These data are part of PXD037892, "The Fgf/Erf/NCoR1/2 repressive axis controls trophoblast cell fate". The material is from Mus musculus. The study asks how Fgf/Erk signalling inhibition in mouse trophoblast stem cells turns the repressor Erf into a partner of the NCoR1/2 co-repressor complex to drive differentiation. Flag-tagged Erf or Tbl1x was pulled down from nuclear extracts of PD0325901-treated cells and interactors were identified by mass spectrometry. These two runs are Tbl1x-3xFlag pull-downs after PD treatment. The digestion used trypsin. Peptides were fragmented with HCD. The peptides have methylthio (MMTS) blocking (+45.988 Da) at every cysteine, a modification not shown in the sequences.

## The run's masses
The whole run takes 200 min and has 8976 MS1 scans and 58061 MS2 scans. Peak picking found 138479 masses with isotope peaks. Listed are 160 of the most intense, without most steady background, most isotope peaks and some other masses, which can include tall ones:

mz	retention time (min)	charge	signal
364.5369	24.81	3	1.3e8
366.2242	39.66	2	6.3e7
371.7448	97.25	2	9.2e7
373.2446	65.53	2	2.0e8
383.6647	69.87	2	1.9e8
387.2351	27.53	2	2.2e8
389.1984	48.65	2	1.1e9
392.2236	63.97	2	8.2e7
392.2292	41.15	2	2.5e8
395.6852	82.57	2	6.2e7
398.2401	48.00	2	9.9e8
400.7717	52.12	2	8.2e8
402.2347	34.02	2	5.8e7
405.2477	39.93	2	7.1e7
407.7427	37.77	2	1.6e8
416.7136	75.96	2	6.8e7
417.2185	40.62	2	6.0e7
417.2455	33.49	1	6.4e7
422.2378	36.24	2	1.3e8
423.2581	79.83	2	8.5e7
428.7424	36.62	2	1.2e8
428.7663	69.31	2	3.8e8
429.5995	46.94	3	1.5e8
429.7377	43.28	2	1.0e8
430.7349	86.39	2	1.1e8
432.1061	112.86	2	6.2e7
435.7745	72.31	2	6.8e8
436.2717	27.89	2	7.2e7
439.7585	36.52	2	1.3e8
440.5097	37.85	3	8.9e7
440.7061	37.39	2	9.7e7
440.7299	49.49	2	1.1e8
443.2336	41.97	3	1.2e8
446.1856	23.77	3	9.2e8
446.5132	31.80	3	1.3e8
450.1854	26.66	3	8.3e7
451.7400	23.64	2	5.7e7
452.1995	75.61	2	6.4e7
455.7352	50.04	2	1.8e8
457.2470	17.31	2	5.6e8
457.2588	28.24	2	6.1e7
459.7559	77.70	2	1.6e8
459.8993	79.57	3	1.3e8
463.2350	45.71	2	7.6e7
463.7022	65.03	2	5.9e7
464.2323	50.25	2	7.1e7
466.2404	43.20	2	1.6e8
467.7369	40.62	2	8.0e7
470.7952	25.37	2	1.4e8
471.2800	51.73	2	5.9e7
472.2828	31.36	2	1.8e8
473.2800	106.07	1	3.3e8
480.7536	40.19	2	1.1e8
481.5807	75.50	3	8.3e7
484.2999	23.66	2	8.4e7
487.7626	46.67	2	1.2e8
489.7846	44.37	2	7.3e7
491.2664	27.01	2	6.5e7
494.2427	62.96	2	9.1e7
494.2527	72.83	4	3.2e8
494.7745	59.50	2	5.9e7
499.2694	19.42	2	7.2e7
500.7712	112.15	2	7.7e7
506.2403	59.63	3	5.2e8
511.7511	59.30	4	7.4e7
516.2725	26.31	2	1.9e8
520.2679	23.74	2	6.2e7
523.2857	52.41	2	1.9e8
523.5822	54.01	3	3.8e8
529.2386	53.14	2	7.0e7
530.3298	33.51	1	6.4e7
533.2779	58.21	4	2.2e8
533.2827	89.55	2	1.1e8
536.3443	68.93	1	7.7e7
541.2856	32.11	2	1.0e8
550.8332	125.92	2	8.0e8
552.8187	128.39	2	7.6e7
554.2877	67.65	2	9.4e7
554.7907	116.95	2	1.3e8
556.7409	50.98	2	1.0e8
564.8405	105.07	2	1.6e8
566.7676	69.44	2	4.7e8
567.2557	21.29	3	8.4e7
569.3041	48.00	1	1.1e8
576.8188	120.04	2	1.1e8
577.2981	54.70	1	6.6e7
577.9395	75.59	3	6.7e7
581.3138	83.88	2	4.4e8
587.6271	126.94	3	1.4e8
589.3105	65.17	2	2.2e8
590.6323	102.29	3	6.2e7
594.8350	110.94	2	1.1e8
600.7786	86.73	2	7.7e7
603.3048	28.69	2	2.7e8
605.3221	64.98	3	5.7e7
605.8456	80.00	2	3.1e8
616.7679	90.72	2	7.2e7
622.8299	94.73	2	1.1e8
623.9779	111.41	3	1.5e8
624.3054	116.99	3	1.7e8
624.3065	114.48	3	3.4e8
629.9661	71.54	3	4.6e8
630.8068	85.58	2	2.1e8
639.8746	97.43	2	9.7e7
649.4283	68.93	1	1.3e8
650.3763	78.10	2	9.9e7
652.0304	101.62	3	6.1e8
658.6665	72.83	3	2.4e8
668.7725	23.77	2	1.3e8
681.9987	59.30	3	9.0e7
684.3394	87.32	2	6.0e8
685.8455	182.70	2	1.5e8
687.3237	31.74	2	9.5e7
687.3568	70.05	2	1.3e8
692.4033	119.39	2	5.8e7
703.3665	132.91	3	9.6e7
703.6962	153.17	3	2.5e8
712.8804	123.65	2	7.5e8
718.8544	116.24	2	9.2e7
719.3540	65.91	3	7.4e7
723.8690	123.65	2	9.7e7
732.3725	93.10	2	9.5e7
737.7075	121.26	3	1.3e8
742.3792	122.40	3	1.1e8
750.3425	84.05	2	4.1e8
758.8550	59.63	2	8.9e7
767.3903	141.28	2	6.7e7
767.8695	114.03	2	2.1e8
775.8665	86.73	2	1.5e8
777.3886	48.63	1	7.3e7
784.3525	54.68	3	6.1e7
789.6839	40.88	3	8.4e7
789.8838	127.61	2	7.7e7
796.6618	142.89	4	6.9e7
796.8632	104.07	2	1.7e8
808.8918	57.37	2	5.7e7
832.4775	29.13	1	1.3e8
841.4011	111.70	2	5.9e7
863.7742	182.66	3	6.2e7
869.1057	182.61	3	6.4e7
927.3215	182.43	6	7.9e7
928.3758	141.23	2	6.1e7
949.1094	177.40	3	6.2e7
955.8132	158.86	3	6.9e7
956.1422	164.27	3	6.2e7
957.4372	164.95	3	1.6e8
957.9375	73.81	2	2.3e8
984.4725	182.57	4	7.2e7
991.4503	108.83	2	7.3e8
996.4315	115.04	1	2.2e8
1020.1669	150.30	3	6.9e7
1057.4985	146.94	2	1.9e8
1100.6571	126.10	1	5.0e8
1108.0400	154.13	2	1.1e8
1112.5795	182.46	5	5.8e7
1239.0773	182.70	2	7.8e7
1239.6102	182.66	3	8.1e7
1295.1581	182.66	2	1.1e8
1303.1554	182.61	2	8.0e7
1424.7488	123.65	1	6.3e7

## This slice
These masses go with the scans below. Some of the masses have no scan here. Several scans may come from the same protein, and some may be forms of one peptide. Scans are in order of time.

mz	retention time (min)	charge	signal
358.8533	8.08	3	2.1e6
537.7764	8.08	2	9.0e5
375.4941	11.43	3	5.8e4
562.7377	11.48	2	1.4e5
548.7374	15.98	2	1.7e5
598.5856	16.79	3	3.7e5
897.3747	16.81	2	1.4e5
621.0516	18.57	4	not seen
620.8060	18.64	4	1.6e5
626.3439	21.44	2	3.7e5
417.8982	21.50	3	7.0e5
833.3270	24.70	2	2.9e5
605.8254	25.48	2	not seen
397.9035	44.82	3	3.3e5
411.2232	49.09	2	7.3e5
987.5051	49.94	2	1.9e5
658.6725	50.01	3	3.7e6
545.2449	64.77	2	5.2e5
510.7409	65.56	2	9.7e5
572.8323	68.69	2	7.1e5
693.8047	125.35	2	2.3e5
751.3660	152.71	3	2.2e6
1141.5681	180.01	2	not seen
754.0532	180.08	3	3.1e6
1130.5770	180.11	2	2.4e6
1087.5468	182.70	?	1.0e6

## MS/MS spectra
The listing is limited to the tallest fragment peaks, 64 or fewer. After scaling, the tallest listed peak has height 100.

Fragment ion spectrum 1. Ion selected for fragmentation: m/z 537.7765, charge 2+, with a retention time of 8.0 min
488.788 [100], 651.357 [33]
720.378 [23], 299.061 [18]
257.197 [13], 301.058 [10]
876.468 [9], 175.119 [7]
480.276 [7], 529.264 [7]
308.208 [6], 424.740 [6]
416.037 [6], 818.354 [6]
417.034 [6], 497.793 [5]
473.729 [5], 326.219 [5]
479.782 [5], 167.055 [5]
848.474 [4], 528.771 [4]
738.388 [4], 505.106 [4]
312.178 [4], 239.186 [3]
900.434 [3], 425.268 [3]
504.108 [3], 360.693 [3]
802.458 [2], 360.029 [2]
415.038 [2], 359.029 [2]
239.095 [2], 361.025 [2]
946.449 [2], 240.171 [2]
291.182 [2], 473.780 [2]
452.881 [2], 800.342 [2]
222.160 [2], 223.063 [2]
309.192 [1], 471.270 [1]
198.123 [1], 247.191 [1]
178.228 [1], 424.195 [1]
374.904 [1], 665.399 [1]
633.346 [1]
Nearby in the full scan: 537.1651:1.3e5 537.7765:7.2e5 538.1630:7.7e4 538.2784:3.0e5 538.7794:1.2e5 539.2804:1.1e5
Assignments: 175.119 is y1 +R; 651.357 is y5; 818.354 is y6 +S(ph); 946.449 is y7 +K; 473.729 is y7++; 257.197 is b2 +KK; 424.195 is b3 +S(ph); 900.434 is b7; 633.346 is y5-H2O; 720.378 is y6-H3PO4; 800.342 is y6-H2O; 360.693 is y6-H3PO4++; 848.474 is y7-H3PO4; 424.740 is y7-H3PO4++; 239.186 is b2-H2O; 240.171 is b2-NH3; 326.219 is b3-H3PO4; 802.458 is b7-H3PO4; 488.788 is prec-H3PO4++; 528.771 is prec-H2O++; 529.264 is prec-NH3++
Interpretation: KKS(ph)HEPLR - high

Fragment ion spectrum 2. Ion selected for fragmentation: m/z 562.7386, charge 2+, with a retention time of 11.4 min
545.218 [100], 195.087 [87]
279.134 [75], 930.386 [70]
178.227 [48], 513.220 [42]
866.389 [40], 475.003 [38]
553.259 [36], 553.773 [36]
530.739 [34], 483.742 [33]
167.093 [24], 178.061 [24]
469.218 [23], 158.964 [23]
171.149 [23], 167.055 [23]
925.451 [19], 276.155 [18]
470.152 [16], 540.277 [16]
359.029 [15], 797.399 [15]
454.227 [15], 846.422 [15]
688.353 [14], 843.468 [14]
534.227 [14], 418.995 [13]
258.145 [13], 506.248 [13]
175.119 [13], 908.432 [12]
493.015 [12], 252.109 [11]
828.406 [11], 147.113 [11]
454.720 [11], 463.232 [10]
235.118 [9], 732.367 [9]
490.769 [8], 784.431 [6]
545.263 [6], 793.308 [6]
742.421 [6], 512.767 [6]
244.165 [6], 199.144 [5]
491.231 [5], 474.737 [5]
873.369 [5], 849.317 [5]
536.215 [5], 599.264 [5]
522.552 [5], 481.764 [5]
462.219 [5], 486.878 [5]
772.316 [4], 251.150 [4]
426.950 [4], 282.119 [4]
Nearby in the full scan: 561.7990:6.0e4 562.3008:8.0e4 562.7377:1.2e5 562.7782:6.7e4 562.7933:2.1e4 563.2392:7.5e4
Assignments: 147.113 is y1 +K; 276.155 is y2 +E; 462.219 is y4 +GE; 772.316 is y6 +YM(ox); 873.369 is y7 +T; 930.386 is y8 +G; 534.227 is y9++ +H; 195.087 is b2 +GH; 252.109 is b3 +G; 849.317 is b8; 258.145 is y2-H2O; 866.389 is y8-CH4SO; 167.093 is a2; 530.739 is prec-CH4SO++
Interpretation: GHGTYM(ox)GEEK - high

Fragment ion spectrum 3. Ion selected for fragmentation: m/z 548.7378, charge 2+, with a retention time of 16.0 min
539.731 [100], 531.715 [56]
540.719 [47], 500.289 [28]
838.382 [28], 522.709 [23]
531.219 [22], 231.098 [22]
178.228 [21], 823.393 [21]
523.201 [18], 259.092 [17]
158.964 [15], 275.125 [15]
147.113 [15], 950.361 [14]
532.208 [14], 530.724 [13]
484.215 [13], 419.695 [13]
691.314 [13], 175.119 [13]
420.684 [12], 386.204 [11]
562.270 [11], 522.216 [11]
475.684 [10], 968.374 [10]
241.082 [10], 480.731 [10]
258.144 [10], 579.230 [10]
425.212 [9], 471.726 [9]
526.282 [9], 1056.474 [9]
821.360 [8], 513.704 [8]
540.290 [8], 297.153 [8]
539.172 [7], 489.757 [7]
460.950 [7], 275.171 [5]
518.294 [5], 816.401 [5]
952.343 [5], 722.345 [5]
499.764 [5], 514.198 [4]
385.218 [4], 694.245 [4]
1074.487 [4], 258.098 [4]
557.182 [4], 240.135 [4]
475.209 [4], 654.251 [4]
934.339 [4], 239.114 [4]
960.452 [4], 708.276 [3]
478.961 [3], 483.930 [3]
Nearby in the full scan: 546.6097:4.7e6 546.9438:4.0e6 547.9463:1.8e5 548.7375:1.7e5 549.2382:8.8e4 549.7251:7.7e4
Assignments: 147.113 is y1 +K; 275.171 is y2 +Q; 540.290 is y4 +HQ; 691.314 is y5 +E(na); 838.382 is y6 +F; 419.695 is y6++; 484.215 is y7++ +E; 259.092 is b2 +EE; 557.182 is b4 +FE(na); 694.245 is b5 +H; 950.361 is b7 +QQ; 475.684 is b7++; 258.144 is y2-NH3; 385.218 is y3-H2O; 386.204 is y3-NH3; 821.360 is y6-NH3; 475.209 is y7-H2O++; 241.082 is b2-H2O; 539.172 is b4-H2O; 231.098 is a2; 539.731 is prec-H2O++
Interpretation: EEFEHQQK + a sodium ion in place of a proton (+21.982 Da) (site open) - fairly high

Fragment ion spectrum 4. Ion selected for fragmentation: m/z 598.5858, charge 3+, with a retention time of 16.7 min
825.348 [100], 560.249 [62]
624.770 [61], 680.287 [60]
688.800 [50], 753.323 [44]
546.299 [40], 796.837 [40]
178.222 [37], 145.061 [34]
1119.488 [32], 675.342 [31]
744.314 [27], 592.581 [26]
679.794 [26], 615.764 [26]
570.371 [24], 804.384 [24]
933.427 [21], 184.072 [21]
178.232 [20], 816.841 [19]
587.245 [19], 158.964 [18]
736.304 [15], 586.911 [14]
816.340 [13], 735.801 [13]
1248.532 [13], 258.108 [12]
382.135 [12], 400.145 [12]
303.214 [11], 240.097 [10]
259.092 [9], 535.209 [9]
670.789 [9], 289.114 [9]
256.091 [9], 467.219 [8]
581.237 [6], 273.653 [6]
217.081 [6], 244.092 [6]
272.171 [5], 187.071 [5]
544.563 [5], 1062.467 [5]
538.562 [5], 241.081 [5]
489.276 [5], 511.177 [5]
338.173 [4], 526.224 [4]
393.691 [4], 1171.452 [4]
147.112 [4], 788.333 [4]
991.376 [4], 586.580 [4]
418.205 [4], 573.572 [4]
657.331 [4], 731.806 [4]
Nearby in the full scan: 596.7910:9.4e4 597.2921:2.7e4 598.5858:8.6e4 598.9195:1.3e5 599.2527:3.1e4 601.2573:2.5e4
Assignments: 147.112 is y1 +K; 303.214 is y2 +R; 489.276 is y4 +GE; 546.299 is y5 +G; 273.653 is y5++; 675.342 is y6 +E; 338.173 is y6++; 804.384 is y7 +E; 933.427 is y8 +E; 467.219 is y8++; 1062.467 is y9 +E; 1119.488 is y10 +G; 560.249 is y10++; 1248.532 is y11 +E; 624.770 is y11++; 688.800 is y12++ +Q; 753.323 is y13++ +E; 796.837 is y14++ +S; 825.348 is y15++ +G; 145.061 is b2 +GS; 289.114 is b4 +GS; 657.331 is y6-H2O; 393.691 is y7-H2O++; 615.764 is y11-H2O++; 679.794 is y12-H2O++; 680.287 is y12-NH3++; 744.314 is y13-H2O++; 816.340 is y15-H2O++; 816.841 is y15-NH3++; 184.072 is b3-H2O; 400.145 is b5-H2O; 592.581 is prec-H2O+++; 187.071 is internal-EG; 217.081 is internal-SE; 240.097 is internal-EQ-H2O; 241.081 is internal-EE-H2O; 244.092 is internal-EGG; 258.108 is internal-EQ; 259.092 is internal-EE
Interpretation: GSGSEQEGEEEEGGERK - high

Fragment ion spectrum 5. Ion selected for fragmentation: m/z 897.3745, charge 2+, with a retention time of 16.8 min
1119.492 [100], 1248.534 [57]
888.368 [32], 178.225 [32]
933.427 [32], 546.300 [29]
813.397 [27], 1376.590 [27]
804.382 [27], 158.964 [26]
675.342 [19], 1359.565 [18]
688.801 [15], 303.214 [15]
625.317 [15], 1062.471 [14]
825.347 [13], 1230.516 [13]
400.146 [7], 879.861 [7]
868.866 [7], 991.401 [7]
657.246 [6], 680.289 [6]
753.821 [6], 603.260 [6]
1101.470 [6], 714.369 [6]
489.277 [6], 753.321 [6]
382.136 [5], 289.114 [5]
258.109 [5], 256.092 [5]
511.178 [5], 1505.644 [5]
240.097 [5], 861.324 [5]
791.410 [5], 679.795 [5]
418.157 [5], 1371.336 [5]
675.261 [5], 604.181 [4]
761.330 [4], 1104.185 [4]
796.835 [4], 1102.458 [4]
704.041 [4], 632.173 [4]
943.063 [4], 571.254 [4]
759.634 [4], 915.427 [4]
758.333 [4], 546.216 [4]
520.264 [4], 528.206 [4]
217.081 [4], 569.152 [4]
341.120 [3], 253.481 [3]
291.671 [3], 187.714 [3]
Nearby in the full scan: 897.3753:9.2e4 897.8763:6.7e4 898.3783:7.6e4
The same neutral mass as scan 4, at another charge and at about the same time. Recurring here: that scan's y8, y9, y10, y11, y12++, y13++, y14++ and y15++.
Assignments: 303.214 is y2 +RK; 489.277 is y4 +GE; 546.300 is y5 +G; 675.342 is y6 +E; 804.382 is y7 +E; 933.427 is y8 +E; 1062.471 is y9 +E; 1119.492 is y10 +G; 1248.534 is y11 +E; 1376.590 is y12 +Q; 688.801 is y12++; 1505.644 is y13 +E; 753.321 is y13++; 796.835 is y14++ +S; 825.347 is y15++ +G; 868.866 is y16++ +S; 289.114 is b4; 418.157 is b5 +E; 546.216 is b6 +Q; 675.261 is b7 +E; 861.324 is b9 +GE; 915.427 is y8-H2O; 1101.470 is y10-H2O; 1102.458 is y10-NH3; 1230.516 is y11-H2O; 1359.565 is y12-NH3; 679.795 is y12-H2O++; 680.289 is y12-NH3++; 400.146 is b5-H2O; 528.206 is b6-H2O; 657.246 is b7-H2O; 888.368 is prec-H2O++; 217.081 is internal-SE; 240.097 is internal-EQ-H2O; 258.109 is internal-EQ; 753.821 is y13++ isotope
Interpretation: GSGSEQEGEEEEGGERK - high

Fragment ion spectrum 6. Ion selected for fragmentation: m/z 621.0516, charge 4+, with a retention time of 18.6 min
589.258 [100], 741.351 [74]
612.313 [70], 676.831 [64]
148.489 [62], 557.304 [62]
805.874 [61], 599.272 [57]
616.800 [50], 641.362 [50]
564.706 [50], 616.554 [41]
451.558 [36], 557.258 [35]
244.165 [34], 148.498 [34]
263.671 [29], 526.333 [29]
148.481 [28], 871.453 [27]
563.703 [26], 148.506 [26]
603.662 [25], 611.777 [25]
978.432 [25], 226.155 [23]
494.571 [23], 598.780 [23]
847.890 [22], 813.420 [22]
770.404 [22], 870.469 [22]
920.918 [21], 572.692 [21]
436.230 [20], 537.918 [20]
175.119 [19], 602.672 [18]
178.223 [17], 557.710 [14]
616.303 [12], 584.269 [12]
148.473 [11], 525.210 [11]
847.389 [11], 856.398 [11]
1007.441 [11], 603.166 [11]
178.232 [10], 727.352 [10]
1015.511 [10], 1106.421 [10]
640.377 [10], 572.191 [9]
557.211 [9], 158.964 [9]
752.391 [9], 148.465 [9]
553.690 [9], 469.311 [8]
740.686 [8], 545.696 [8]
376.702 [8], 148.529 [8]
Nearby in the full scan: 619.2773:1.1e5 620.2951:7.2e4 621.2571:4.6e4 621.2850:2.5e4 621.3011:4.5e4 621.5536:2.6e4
Assignments: 244.165 is y2 +PK; 469.311 is y4 +PK; 526.333 is y5 +G; 263.671 is y5++; 641.362 is y6 +N(deam); 770.404 is y7 +E; 871.453 is y8 +T; 436.230 is y8++; 612.313 is b11++; 676.831 is b12++ +E; 451.558 is b12+++; 741.351 is b13++ +E; 494.571 is b13+++; 805.874 is b14++ +E; 856.398 is b15++ +T; 920.918 is b16++ +E; 978.432 is b17++ +N(deam); 226.155 is y2-H2O; 752.391 is y7-H2O; 376.702 is y7-H2O++; 847.389 is b15-H2O++; 847.890 is b15-NH3++; 616.554 is prec-H2O++++; 616.800 is prec-NH3++++
Interpretation: RRPPKGEEGSEEEETEN(deam)GPKPK - fairly high

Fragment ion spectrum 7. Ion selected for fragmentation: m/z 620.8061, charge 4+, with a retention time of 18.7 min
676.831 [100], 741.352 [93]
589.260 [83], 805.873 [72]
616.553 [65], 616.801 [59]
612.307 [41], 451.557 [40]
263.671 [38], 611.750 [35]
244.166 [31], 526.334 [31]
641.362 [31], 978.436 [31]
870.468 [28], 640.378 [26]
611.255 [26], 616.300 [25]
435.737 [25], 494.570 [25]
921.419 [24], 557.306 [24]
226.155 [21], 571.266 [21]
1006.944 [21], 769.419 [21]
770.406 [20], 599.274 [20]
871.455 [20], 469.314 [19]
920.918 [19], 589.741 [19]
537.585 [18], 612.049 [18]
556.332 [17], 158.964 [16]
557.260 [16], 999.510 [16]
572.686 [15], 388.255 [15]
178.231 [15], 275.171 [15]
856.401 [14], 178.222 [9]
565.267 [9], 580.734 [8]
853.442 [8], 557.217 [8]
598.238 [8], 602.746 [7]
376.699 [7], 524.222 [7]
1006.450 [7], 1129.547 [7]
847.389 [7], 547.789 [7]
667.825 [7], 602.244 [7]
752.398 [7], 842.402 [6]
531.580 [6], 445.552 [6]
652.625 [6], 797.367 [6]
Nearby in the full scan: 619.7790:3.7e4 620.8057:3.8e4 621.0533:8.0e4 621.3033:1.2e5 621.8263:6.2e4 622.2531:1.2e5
Against scan 6, this peptide measures about 0.98 Da lighter. Recurring here: scan 6's b13+++, b14++, b15++, b16++, y2, y4, y5 and y5++. Moved by the same mass, divided by the ion's charge: scan 6's y6 to 640.378, y7 to 769.419, y8 to 870.468, y8++ to 435.737.
Assignments: 244.166 is y2 +PK; 469.314 is y4 +PK; 526.334 is y5 +G; 263.671 is y5++; 640.378 is y6 +N; 769.419 is y7 +E; 870.468 is y8 +T; 435.737 is y8++; 999.510 is y9 +E; 547.789 is b10++; 612.307 is b11++ +E; 676.831 is b12++ +E; 451.557 is b12+++; 741.352 is b13++ +E; 494.570 is b13+++; 805.873 is b14++ +E; 537.585 is b14+++; 856.401 is b15++ +T; 571.266 is b15+++; 920.918 is b16++ +E; 1006.450 is b18++ +NG; 226.155 is y2-H2O; 752.398 is y7-NH3; 376.699 is y7-NH3++; 853.442 is y8-NH3; 978.436 is y18-H2O++; 667.825 is b12-H2O++; 797.367 is b14-NH3++; 847.389 is b15-H2O++; 616.300 is prec-H2O++++; 616.553 is prec-NH3++++; 616.801 is prec-NH3++++ isotope; 921.419 is b16++ isotope
Interpretation: RRPPKGEEGSEEEETENGPKPK - fairly high

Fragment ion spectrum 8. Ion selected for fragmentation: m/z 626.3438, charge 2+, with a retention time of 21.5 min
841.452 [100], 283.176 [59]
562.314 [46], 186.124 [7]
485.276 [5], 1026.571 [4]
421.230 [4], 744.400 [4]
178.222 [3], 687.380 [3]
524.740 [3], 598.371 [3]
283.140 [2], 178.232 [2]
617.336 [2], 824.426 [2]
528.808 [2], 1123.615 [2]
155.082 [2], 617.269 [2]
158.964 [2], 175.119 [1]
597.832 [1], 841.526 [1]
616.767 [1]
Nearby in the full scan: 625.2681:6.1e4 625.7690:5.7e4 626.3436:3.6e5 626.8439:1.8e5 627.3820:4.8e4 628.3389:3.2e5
Assignments: 175.119 is y1 +R; 687.380 is y7; 744.400 is y8 +G; 841.452 is y9 +P; 421.230 is y9++; 485.276 is y10++ +K; 1026.571 is y11 +G; 1123.615 is y12 +P; 562.314 is y12++; 597.832 is y13++ +A; 283.140 is b4; 824.426 is y9-NH3; 617.336 is prec-H2O++; 155.082 is internal-PG; 186.124 is internal-GK; 283.176 is internal-PGK
Interpretation: GAPGKPGPATATAR - high

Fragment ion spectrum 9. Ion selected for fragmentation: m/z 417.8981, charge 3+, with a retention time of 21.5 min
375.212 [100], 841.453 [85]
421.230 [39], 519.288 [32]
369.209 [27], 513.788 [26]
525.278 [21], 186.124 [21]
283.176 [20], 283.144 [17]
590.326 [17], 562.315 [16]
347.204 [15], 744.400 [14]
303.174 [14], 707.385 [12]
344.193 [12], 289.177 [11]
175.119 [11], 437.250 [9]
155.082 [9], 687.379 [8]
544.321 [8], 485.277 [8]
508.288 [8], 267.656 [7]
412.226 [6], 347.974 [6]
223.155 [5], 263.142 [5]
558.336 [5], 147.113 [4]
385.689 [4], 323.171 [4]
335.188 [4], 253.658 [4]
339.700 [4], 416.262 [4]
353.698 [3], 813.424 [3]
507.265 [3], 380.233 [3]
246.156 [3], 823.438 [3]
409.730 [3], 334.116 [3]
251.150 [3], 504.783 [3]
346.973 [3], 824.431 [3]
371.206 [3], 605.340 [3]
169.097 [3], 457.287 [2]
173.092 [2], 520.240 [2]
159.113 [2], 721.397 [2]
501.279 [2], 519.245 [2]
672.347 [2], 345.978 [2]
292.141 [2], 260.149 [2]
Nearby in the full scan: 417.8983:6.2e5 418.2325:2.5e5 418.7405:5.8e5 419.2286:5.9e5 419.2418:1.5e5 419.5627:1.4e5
The same neutral mass as scan 8, at another charge and at about the same time. Shared peaks include that scan's y1, y7, y8, y9, y9++, y10++ and y12++.
Assignments: 175.119 is y1 +R; 246.156 is y2 +A; 347.204 is y3 +T; 519.288 is y5 +TA; 260.149 is y5++; 590.326 is y6 +A; 687.379 is y7 +P; 344.193 is y7++; 744.400 is y8 +G; 841.453 is y9 +P; 421.230 is y9++; 485.277 is y10++ +K; 513.788 is y11++ +G; 562.315 is y12++ +P; 375.212 is y12+++; 508.288 is b6; 501.279 is y5-H2O; 335.188 is y7-H2O++; 823.438 is y9-H2O; 824.431 is y9-NH3; 504.783 is y11-H2O++; 323.171 is b8-NH3++; 412.226 is prec-NH3+++; 155.082 is internal-PG; 169.097 is internal-AP; 173.092 is internal-AT; 186.124 is internal-GK; 283.176 is internal-PGK; 437.250 is internal-PGKPG
Interpretation: GAPGKPGPATATAR - high

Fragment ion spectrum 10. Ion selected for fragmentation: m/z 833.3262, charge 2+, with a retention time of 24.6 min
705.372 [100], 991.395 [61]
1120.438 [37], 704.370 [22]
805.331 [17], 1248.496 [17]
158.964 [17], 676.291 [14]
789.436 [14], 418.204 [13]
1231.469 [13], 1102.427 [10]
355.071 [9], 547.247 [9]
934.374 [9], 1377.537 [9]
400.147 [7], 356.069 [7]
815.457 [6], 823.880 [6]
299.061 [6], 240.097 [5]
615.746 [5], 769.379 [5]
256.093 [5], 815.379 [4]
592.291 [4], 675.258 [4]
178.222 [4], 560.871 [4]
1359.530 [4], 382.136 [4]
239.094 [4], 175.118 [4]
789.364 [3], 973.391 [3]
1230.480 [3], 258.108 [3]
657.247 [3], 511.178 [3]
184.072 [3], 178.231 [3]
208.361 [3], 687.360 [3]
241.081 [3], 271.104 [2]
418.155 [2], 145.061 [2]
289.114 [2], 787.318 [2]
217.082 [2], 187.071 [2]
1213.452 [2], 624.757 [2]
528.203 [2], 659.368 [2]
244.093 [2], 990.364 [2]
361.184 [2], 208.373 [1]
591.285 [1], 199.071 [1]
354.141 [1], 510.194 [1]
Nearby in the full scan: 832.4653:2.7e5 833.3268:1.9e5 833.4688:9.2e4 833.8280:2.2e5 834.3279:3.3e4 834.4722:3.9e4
Relative to scan 5, this peptide measures about 128.10 Da lighter. Shared peaks include scan 5's b4, b5 and b7. Moved by the same mass: that scan's y2 to 175.118 (y1 here), y4 to 361.184 (y3 here), y5 to 418.204 (y4 here), y6 to 547.247 (y5 here), y7 to 676.291 (y6 here).
Assignments: 175.118 is y1 +R; 361.184 is y3 +GE; 418.204 is y4 +G; 547.247 is y5 +E; 676.291 is y6 +E; 805.331 is y7 +E; 934.374 is y8 +E; 991.395 is y9 +G; 1120.438 is y10 +E; 1248.496 is y11 +Q; 624.757 is y11++; 1377.537 is y12 +E; 145.061 is b2 +GS; 289.114 is b4 +GS; 418.155 is b5 +E; 675.258 is b7 +QE; 990.364 is b10 +GEE; 787.318 is y7-H2O; 973.391 is y9-H2O; 1102.427 is y10-H2O; 1230.480 is y11-H2O; 1231.469 is y11-NH3; 615.746 is y11-H2O++; 1359.530 is y12-H2O; 184.072 is b3-H2O; 271.104 is b4-H2O; 400.147 is b5-H2O; 528.203 is b6-H2O; 657.247 is b7-H2O; 187.071 is internal-EG; 199.071 is internal-SE-H2O; 217.082 is internal-SE; 240.097 is internal-EQ-H2O; 244.093 is internal-EGG; 258.108 is internal-EQ
Interpretation: GSGSEQEGEEEEGGER - high

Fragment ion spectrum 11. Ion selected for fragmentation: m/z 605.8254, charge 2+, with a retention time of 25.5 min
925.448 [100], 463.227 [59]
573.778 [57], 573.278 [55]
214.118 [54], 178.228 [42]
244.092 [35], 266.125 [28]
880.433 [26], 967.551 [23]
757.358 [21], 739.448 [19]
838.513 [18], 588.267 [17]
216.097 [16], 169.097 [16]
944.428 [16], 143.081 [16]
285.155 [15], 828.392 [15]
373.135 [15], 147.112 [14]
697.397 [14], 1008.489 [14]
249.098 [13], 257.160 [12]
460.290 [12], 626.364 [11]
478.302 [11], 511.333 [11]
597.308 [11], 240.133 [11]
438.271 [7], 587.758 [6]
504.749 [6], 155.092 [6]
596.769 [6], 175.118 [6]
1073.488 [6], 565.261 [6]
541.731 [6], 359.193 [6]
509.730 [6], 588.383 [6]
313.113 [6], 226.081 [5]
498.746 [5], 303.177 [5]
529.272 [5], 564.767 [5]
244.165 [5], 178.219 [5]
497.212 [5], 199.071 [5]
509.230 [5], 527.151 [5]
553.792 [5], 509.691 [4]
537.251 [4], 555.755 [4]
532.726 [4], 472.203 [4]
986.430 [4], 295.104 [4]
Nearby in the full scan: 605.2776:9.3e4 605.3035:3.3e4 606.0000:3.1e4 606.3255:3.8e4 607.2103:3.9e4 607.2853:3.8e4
Assignments: 147.112 is y1 +K; 511.333 is y4 +VHK; 626.364 is y5 +D; 739.448 is y6 +I; 838.513 is y7 +V; 967.551 is y8 +E; 244.092 is b2 +NE; 373.135 is b3 +E; 472.203 is b4 +V; 226.081 is b2-H2O; 216.097 is a2; 597.308 is prec-NH3++
Interpretation: NEEVIDVHKK - high
Another precursor seems to contribute: AAAAPAGGNPEQR [z=2] - 143.081 is b2; 175.118 is y1; 214.118 is b3; 285.155 is b4; 303.177 is y2; 529.272 is y4; 757.358 is y7; 828.392 is y8; 925.448 is y9

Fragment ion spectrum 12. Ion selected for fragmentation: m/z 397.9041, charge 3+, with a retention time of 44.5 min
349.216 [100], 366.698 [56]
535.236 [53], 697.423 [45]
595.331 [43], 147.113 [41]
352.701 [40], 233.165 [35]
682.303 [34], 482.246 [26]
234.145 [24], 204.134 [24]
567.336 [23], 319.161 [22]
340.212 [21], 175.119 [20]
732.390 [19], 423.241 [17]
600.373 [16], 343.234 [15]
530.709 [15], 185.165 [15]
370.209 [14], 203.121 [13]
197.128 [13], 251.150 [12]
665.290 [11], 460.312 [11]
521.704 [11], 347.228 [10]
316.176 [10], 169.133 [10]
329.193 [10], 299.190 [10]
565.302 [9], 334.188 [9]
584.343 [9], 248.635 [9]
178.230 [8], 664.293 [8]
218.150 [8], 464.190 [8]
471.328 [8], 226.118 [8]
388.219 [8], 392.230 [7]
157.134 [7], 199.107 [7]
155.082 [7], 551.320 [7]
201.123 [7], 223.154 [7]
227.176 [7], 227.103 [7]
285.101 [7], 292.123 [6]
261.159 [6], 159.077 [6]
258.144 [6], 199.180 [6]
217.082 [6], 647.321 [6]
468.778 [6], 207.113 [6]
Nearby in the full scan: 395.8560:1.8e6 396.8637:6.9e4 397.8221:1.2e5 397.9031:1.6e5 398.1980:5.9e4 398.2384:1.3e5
Assignments: 147.113 is y1 +K; 234.145 is y2 +S; 347.228 is y3 +L; 460.312 is y4 +I; 299.190 is y5++ +H; 482.246 is b4; 595.331 is b5 +L; 732.390 is b6 +H; 366.698 is b6++; 423.241 is b7++ +I; 340.212 is a3; 567.336 is a5; 392.230 is prec-NH3+++
Interpretation: NRPNLHILSK - high

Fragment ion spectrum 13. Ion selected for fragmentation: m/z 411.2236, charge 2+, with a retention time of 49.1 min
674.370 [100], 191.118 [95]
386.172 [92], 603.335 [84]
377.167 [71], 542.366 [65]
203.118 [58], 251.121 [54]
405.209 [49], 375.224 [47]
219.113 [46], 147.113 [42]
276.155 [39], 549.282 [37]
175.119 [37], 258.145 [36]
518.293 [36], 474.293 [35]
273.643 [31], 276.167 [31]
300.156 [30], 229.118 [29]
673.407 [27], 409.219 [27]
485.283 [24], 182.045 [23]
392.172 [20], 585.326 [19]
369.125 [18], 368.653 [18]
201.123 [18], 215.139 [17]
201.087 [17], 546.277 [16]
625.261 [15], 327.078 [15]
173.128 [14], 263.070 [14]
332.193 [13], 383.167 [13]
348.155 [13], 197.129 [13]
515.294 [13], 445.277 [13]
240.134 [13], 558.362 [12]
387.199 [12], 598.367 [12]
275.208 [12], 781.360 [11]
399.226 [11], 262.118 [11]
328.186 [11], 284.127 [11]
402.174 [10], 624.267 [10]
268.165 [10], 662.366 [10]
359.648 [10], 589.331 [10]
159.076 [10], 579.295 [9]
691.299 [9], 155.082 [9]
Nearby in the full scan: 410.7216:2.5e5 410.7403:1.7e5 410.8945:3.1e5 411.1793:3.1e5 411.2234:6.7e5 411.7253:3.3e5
Assignments: 147.113 is y1 +K; 276.155 is y2 +E; 375.224 is y3 +V; 474.293 is y4 +V; 603.335 is y5 +E; 674.370 is y6 +A; 219.113 is b2 +FA; 348.155 is b3 +E; 258.145 is y2-H2O; 585.326 is y5-H2O; 191.118 is a2; 300.156 is internal-AEV; 328.186 is internal-EVV; 399.226 is internal-AEVV
Interpretation: FAEVVEK - high

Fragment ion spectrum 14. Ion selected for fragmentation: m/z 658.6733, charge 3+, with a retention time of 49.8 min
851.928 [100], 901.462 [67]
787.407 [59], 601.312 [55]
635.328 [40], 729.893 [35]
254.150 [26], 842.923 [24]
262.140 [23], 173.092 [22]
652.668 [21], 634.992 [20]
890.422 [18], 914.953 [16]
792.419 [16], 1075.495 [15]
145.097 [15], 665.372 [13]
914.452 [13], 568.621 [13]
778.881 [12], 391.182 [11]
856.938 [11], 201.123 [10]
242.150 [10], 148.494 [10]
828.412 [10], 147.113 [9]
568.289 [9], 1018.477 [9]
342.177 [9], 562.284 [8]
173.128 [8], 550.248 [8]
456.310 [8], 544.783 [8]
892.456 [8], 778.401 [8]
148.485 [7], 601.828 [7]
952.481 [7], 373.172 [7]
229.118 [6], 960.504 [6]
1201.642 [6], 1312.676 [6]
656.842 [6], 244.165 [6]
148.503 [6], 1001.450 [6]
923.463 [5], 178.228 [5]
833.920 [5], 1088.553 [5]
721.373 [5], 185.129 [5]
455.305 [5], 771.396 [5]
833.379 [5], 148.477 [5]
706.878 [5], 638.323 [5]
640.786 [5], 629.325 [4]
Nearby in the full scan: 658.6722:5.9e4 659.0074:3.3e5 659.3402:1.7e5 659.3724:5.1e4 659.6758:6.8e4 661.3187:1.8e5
Assignments: 147.113 is y1 +K; 262.140 is y2 +D; 391.182 is y3 +E; 960.504 is y8; 1088.553 is y9 +Q; 544.783 is y9++; 1201.642 is y10 +L; 665.372 is y11++ +K; 729.893 is y12++ +E; 787.407 is y13++ +D; 851.928 is y14++ +E; 568.289 is y14+++; 901.462 is y15++ +V; 601.312 is y15+++; 634.992 is y16+++ +T; 173.092 is b2 +AT; 792.419 is b14++; 856.938 is b15++ +E; 914.452 is b16++ +D; 373.172 is y3-H2O; 721.373 is y12-NH3++; 778.401 is y13-H2O++; 842.923 is y14-H2O++; 892.456 is y15-H2O++; 254.150 is b3-H2O; 145.097 is a2; 244.165 is a3; 652.668 is prec-H2O+++; 173.128 is internal-TV-CO; 201.123 is internal-TV; 229.118 is internal-VE; 242.150 is internal-LQ; 568.621 is y14+++ isotope; 635.328 is y16+++ isotope; 914.953 is b16++ isotope
Interpretation: ATVEDEKLQGK(me3)INDEDK - fairly high

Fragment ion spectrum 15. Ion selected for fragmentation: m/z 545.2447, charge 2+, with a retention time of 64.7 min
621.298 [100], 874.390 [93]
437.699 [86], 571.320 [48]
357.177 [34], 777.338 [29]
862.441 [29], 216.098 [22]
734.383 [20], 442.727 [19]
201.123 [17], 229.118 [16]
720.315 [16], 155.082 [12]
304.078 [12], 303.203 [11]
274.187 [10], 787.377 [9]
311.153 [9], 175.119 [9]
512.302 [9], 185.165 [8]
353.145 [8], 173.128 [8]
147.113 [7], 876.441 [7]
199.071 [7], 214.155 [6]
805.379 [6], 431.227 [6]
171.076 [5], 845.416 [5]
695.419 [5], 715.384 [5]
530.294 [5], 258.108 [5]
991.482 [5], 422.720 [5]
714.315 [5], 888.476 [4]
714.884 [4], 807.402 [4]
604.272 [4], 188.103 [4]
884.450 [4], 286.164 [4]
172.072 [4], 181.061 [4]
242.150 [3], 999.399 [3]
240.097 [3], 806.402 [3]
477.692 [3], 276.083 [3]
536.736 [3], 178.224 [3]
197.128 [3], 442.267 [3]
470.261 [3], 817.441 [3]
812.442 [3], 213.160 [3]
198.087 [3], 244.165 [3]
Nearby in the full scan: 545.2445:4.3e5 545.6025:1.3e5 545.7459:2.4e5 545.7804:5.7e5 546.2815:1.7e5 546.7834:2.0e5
Assignments: 175.119 is y1 +R; 274.187 is y2 +V; 571.320 is y5 +PAE; 286.164 is y5++; 720.315 is y6 +C; 777.338 is y7 +G; 874.390 is y8 +P; 437.699 is y8++; 216.098 is b2 +TN; 198.087 is b2-H2O; 199.071 is b2-NH3; 353.145 is b4-NH3; 188.103 is a2; 536.736 is prec-NH3++; 155.082 is internal-PG; 201.123 is internal-EV-CO; 229.118 is internal-EV; 304.078 is internal-PGC
Interpretation: TNPGCPAEVR - high

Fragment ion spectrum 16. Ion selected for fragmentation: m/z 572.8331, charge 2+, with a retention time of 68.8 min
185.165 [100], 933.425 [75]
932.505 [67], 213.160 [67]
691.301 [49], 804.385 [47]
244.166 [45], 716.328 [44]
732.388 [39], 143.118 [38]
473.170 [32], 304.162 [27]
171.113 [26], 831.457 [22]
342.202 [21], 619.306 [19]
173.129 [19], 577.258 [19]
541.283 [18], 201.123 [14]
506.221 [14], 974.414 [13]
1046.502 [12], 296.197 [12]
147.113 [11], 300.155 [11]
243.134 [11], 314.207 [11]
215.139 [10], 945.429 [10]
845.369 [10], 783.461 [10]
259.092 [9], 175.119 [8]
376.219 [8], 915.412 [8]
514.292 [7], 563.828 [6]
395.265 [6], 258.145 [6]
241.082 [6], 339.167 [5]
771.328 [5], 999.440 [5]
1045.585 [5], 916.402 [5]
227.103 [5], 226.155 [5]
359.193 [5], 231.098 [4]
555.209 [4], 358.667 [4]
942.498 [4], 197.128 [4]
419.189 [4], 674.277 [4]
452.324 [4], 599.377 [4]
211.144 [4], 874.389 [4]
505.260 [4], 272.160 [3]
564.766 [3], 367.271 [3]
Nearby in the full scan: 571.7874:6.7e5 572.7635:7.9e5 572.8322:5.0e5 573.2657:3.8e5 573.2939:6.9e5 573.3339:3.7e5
Assignments: 147.113 is y1 +K; 376.219 is y3 +TQ; 505.260 is y4 +Q(deam); 619.306 is y5 +N; 732.388 is y6 +I; 831.457 is y7 +V; 932.505 is y8 +T; 1045.585 is y9 +L; 213.160 is b2 +VL; 314.207 is b3 +T; 258.145 is y2-NH3; 359.193 is y3-NH3; 514.292 is y9-H2O++; 296.197 is b3-H2O; 395.265 is b4-H2O; 185.165 is a2; 563.828 is prec-H2O++
Interpretation: VLTVINQ(deam)TQK - medium; else VLTVIN(deam)QTQK - very low
The doubt is over which residue is modified.

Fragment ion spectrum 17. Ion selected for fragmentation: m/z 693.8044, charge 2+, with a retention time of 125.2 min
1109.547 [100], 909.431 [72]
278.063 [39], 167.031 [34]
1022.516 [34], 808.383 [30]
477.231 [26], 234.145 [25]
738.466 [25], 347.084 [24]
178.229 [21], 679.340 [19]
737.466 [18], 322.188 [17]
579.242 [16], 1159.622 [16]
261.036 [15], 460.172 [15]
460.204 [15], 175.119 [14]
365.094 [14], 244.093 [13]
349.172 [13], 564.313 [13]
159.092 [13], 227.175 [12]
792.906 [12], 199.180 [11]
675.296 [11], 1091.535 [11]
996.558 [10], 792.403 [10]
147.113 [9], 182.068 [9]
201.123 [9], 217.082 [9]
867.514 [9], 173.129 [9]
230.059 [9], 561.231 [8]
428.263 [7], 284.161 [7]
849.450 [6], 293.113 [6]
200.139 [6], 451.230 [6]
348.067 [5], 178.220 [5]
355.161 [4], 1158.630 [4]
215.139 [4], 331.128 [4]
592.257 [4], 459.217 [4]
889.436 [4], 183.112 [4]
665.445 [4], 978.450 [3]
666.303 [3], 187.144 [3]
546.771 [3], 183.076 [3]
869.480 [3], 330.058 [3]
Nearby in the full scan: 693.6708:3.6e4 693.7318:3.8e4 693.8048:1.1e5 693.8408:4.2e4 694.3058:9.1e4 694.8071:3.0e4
Assignments: 175.119 is y1 +R; 322.188 is y2 +F; 451.230 is y3 +E; 564.313 is y4 +L; 679.340 is y5 +D; 808.383 is y6 +E; 909.431 is y7 +T; 1022.516 is y8 +L; 1109.547 is y9 +S; 278.063 is b2 +CQ; 365.094 is b3 +S; 1091.535 is y9-H2O; 261.036 is b2-NH3; 347.084 is b3-H2O; 348.067 is b3-NH3; 460.172 is b4-H2O; 173.129 is internal-SL-CO; 183.112 is internal-SL-H2O; 187.144 is internal-LT-CO; 201.123 is internal-SL; 215.139 is internal-LT
Interpretation: CQSLTEDLEFR - high

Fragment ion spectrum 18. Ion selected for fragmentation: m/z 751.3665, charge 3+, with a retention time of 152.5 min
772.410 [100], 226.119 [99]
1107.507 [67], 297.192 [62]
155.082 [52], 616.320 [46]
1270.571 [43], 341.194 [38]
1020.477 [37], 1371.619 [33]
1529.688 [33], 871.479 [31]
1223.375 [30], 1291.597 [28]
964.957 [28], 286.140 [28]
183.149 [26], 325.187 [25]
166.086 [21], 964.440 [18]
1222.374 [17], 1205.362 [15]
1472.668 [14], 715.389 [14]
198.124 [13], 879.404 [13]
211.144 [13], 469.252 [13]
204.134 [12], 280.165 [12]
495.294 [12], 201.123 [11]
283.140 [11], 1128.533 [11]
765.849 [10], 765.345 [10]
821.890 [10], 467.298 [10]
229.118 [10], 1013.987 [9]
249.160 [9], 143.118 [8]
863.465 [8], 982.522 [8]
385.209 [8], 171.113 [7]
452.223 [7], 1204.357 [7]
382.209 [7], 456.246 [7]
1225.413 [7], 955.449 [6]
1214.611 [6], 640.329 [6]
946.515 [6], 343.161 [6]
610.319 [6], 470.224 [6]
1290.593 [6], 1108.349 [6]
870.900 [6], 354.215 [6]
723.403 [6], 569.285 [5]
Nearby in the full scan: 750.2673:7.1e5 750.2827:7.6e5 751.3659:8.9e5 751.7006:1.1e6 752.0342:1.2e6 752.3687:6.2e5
Assignments: 204.134 is y2 +GK; 341.194 is y3 +H; 469.252 is y4 +Q; 616.320 is y5 +F; 715.389 is y6 +V; 772.410 is y7 +G; 871.479 is y8 +V; 1020.477 is y9 +C; 1107.507 is y10 +S; 1270.571 is y11 +Y; 1371.619 is y12 +T; 1472.668 is y13 +T; 1529.688 is y14 +G; 765.345 is y14++; 821.890 is y15++ +L; 879.404 is y16++ +D; 1013.987 is y19++ +VGI; 155.082 is b2 +GP; 226.119 is b3 +A; 325.187 is b4 +V; 382.209 is b5 +G; 495.294 is b6 +I; 610.319 is b7 +D; 723.403 is b8 +L; 982.522 is b11 +GTT; 452.223 is y4-NH3; 955.449 is y18-H2O++; 863.465 is b10-H2O; 1214.611 is b13-H2O; 198.124 is a3; 297.192 is a4; 354.215 is a5; 467.298 is a6; 143.118 is internal-AV-CO; 171.113 is internal-AV; 201.123 is internal-ID-CO; 229.118 is internal-ID; 286.140 is internal-GID; 385.209 is internal-VGID; 765.849 is y14++ isotope
Interpretation: GPAVGIDLGTTYSCVGVFQHGK - high

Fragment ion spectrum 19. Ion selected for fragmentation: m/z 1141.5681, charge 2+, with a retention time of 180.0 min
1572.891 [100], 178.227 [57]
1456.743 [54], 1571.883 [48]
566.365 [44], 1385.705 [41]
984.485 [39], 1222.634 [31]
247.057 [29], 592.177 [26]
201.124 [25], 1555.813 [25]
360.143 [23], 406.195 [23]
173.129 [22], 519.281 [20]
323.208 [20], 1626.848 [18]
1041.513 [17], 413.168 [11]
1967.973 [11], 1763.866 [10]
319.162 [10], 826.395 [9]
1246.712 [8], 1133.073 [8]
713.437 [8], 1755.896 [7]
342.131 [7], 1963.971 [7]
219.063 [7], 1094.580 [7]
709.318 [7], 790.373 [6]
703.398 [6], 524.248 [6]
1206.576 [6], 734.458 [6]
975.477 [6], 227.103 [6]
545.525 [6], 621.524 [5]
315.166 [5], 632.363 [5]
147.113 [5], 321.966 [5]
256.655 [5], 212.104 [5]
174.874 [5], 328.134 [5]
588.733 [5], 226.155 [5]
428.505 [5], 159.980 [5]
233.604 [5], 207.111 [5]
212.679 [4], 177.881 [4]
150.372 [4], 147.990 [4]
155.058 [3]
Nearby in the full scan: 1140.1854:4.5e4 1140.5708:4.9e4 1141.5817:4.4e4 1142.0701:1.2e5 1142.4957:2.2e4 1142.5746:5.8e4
Assignments: -
Interpretation: not identified

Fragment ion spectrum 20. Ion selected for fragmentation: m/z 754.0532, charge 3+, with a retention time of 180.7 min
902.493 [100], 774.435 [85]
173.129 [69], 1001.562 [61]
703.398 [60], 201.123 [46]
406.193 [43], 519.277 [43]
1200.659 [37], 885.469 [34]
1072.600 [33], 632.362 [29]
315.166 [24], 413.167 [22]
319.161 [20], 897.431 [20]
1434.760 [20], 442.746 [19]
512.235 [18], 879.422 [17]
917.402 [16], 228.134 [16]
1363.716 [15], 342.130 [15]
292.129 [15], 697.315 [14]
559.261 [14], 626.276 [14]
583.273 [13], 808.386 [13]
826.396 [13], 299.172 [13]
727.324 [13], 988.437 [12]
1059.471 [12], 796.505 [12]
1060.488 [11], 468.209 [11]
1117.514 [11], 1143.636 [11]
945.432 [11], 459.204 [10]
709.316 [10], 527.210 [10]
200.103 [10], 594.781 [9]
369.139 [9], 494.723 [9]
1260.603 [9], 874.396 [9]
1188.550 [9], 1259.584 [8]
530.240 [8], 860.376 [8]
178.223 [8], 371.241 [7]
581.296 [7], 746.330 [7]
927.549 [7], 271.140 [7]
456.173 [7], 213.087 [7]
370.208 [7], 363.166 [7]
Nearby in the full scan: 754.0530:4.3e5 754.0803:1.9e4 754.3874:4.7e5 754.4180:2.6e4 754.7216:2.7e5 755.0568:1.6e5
Assignments: 319.161 is y3 +GDK; 406.193 is y4 +S; 519.277 is y5 +L; 632.362 is y6 +I; 703.398 is y7 +A; 774.435 is y8 +A; 902.493 is y9 +Q; 1001.562 is y10 +V; 1072.600 is y11 +A; 1143.636 is y12 +A; 1200.659 is y13 +G; 1363.716 is y14 +Y; 1434.760 is y15 +A; 201.123 is b2 +SI; 315.166 is b3 +N; 727.324 is b7; 826.396 is b8 +V; 897.431 is b9 +A; 1060.488 is b10 +Y; 1117.514 is b11 +G; 1188.550 is b12 +A; 1259.584 is b13 +A; 885.469 is y9-NH3; 442.746 is y9-H2O++; 709.316 is b7-H2O; 808.386 is b8-H2O; 879.422 is b9-H2O; 173.129 is a2; 200.103 is internal-QA; 213.087 is internal-PD; 228.134 is internal-IN; 271.140 is internal-QAA; 292.129 is internal-AYG; 299.172 is internal-AVQ; 342.130 is internal-PDE; 363.166 is internal-AYGA; 370.208 is internal-AAVQ; 413.167 is internal-PDEA; 456.173 is internal-NPDE; 512.235 is internal-PDEAV; 583.273 is internal-PDEAVA
Interpretation: SINPDEAVAYGAAVQAAILSGDK - high

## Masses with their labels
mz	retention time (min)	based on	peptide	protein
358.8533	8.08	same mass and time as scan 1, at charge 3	KKS(ph)HEPLR	Brip1
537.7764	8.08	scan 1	KKS(ph)HEPLR	Brip1
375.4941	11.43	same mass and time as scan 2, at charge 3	GHGTYM(ox)GEEK	Exosc2
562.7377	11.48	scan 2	GHGTYM(ox)GEEK	Exosc2
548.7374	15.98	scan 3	EEFEHQQK + a sodium ion in place of a proton (+21.982 Da) (site open)	Hspa8
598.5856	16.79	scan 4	GSGSEQEGEEEEGGERK	Ctr9
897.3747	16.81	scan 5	GSGSEQEGEEEEGGERK	Ctr9
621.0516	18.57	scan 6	RRPPKGEEGSEEEETEN(deam)GPKPK	Ctr9
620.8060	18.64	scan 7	RRPPKGEEGSEEEETENGPKPK	Ctr9
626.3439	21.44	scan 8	GAPGKPGPATATAR	Nom1
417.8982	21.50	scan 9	GAPGKPGPATATAR	Nom1
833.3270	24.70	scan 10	GSGSEQEGEEEEGGER	Ctr9
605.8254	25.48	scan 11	NEEVIDVHKK	Nom1
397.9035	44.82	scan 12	NRPNLHILSK	Dgcr8
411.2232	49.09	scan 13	FAEVVEK	Nom1
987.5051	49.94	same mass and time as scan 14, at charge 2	ATVEDEKLQGK(me3)INDEDK	Hspa8
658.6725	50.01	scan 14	ATVEDEKLQGK(me3)INDEDK	Hspa8
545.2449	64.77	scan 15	TNPGCPAEVR	Ctr9
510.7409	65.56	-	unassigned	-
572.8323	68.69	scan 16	VLTVINQ(deam)TQK (site uncertain)	Rpl35
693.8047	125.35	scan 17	CQSLTEDLEFR	Lmnb1
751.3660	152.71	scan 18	GPAVGIDLGTTYSCVGVFQHGK	Hspa8
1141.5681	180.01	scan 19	unassigned	-
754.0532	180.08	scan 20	SINPDEAVAYGAAVQAAILSGDK	Hspa8
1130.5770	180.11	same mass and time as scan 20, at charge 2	SINPDEAVAYGAAVQAAILSGDK	Hspa8
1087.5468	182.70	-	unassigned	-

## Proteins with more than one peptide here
- Scans 3, 14, 18 and 20: 4 peptides of Heat shock cognate 71 kDa protein (Hspa8, P63017). These scans cover residues 4-25, 362-384, 551-567 and 590-597 of its 646 residues.
- Scans 4, 5, 6, 7, 10 and 15: 4 peptides of RNA polymerase-associated protein CTR9 homolog (Ctr9, Q62018). These scans cover residues 192-201, 940-956 and 961-982 of its 1173 residues.
- Scans 8, 9, 11 and 13: 3 peptides of Nucleolar MIF4G domain-containing protein 1 (Nom1, Q3UFM5). These scans cover residues 162-175, 304-310 and 340-349 of its 854 residues.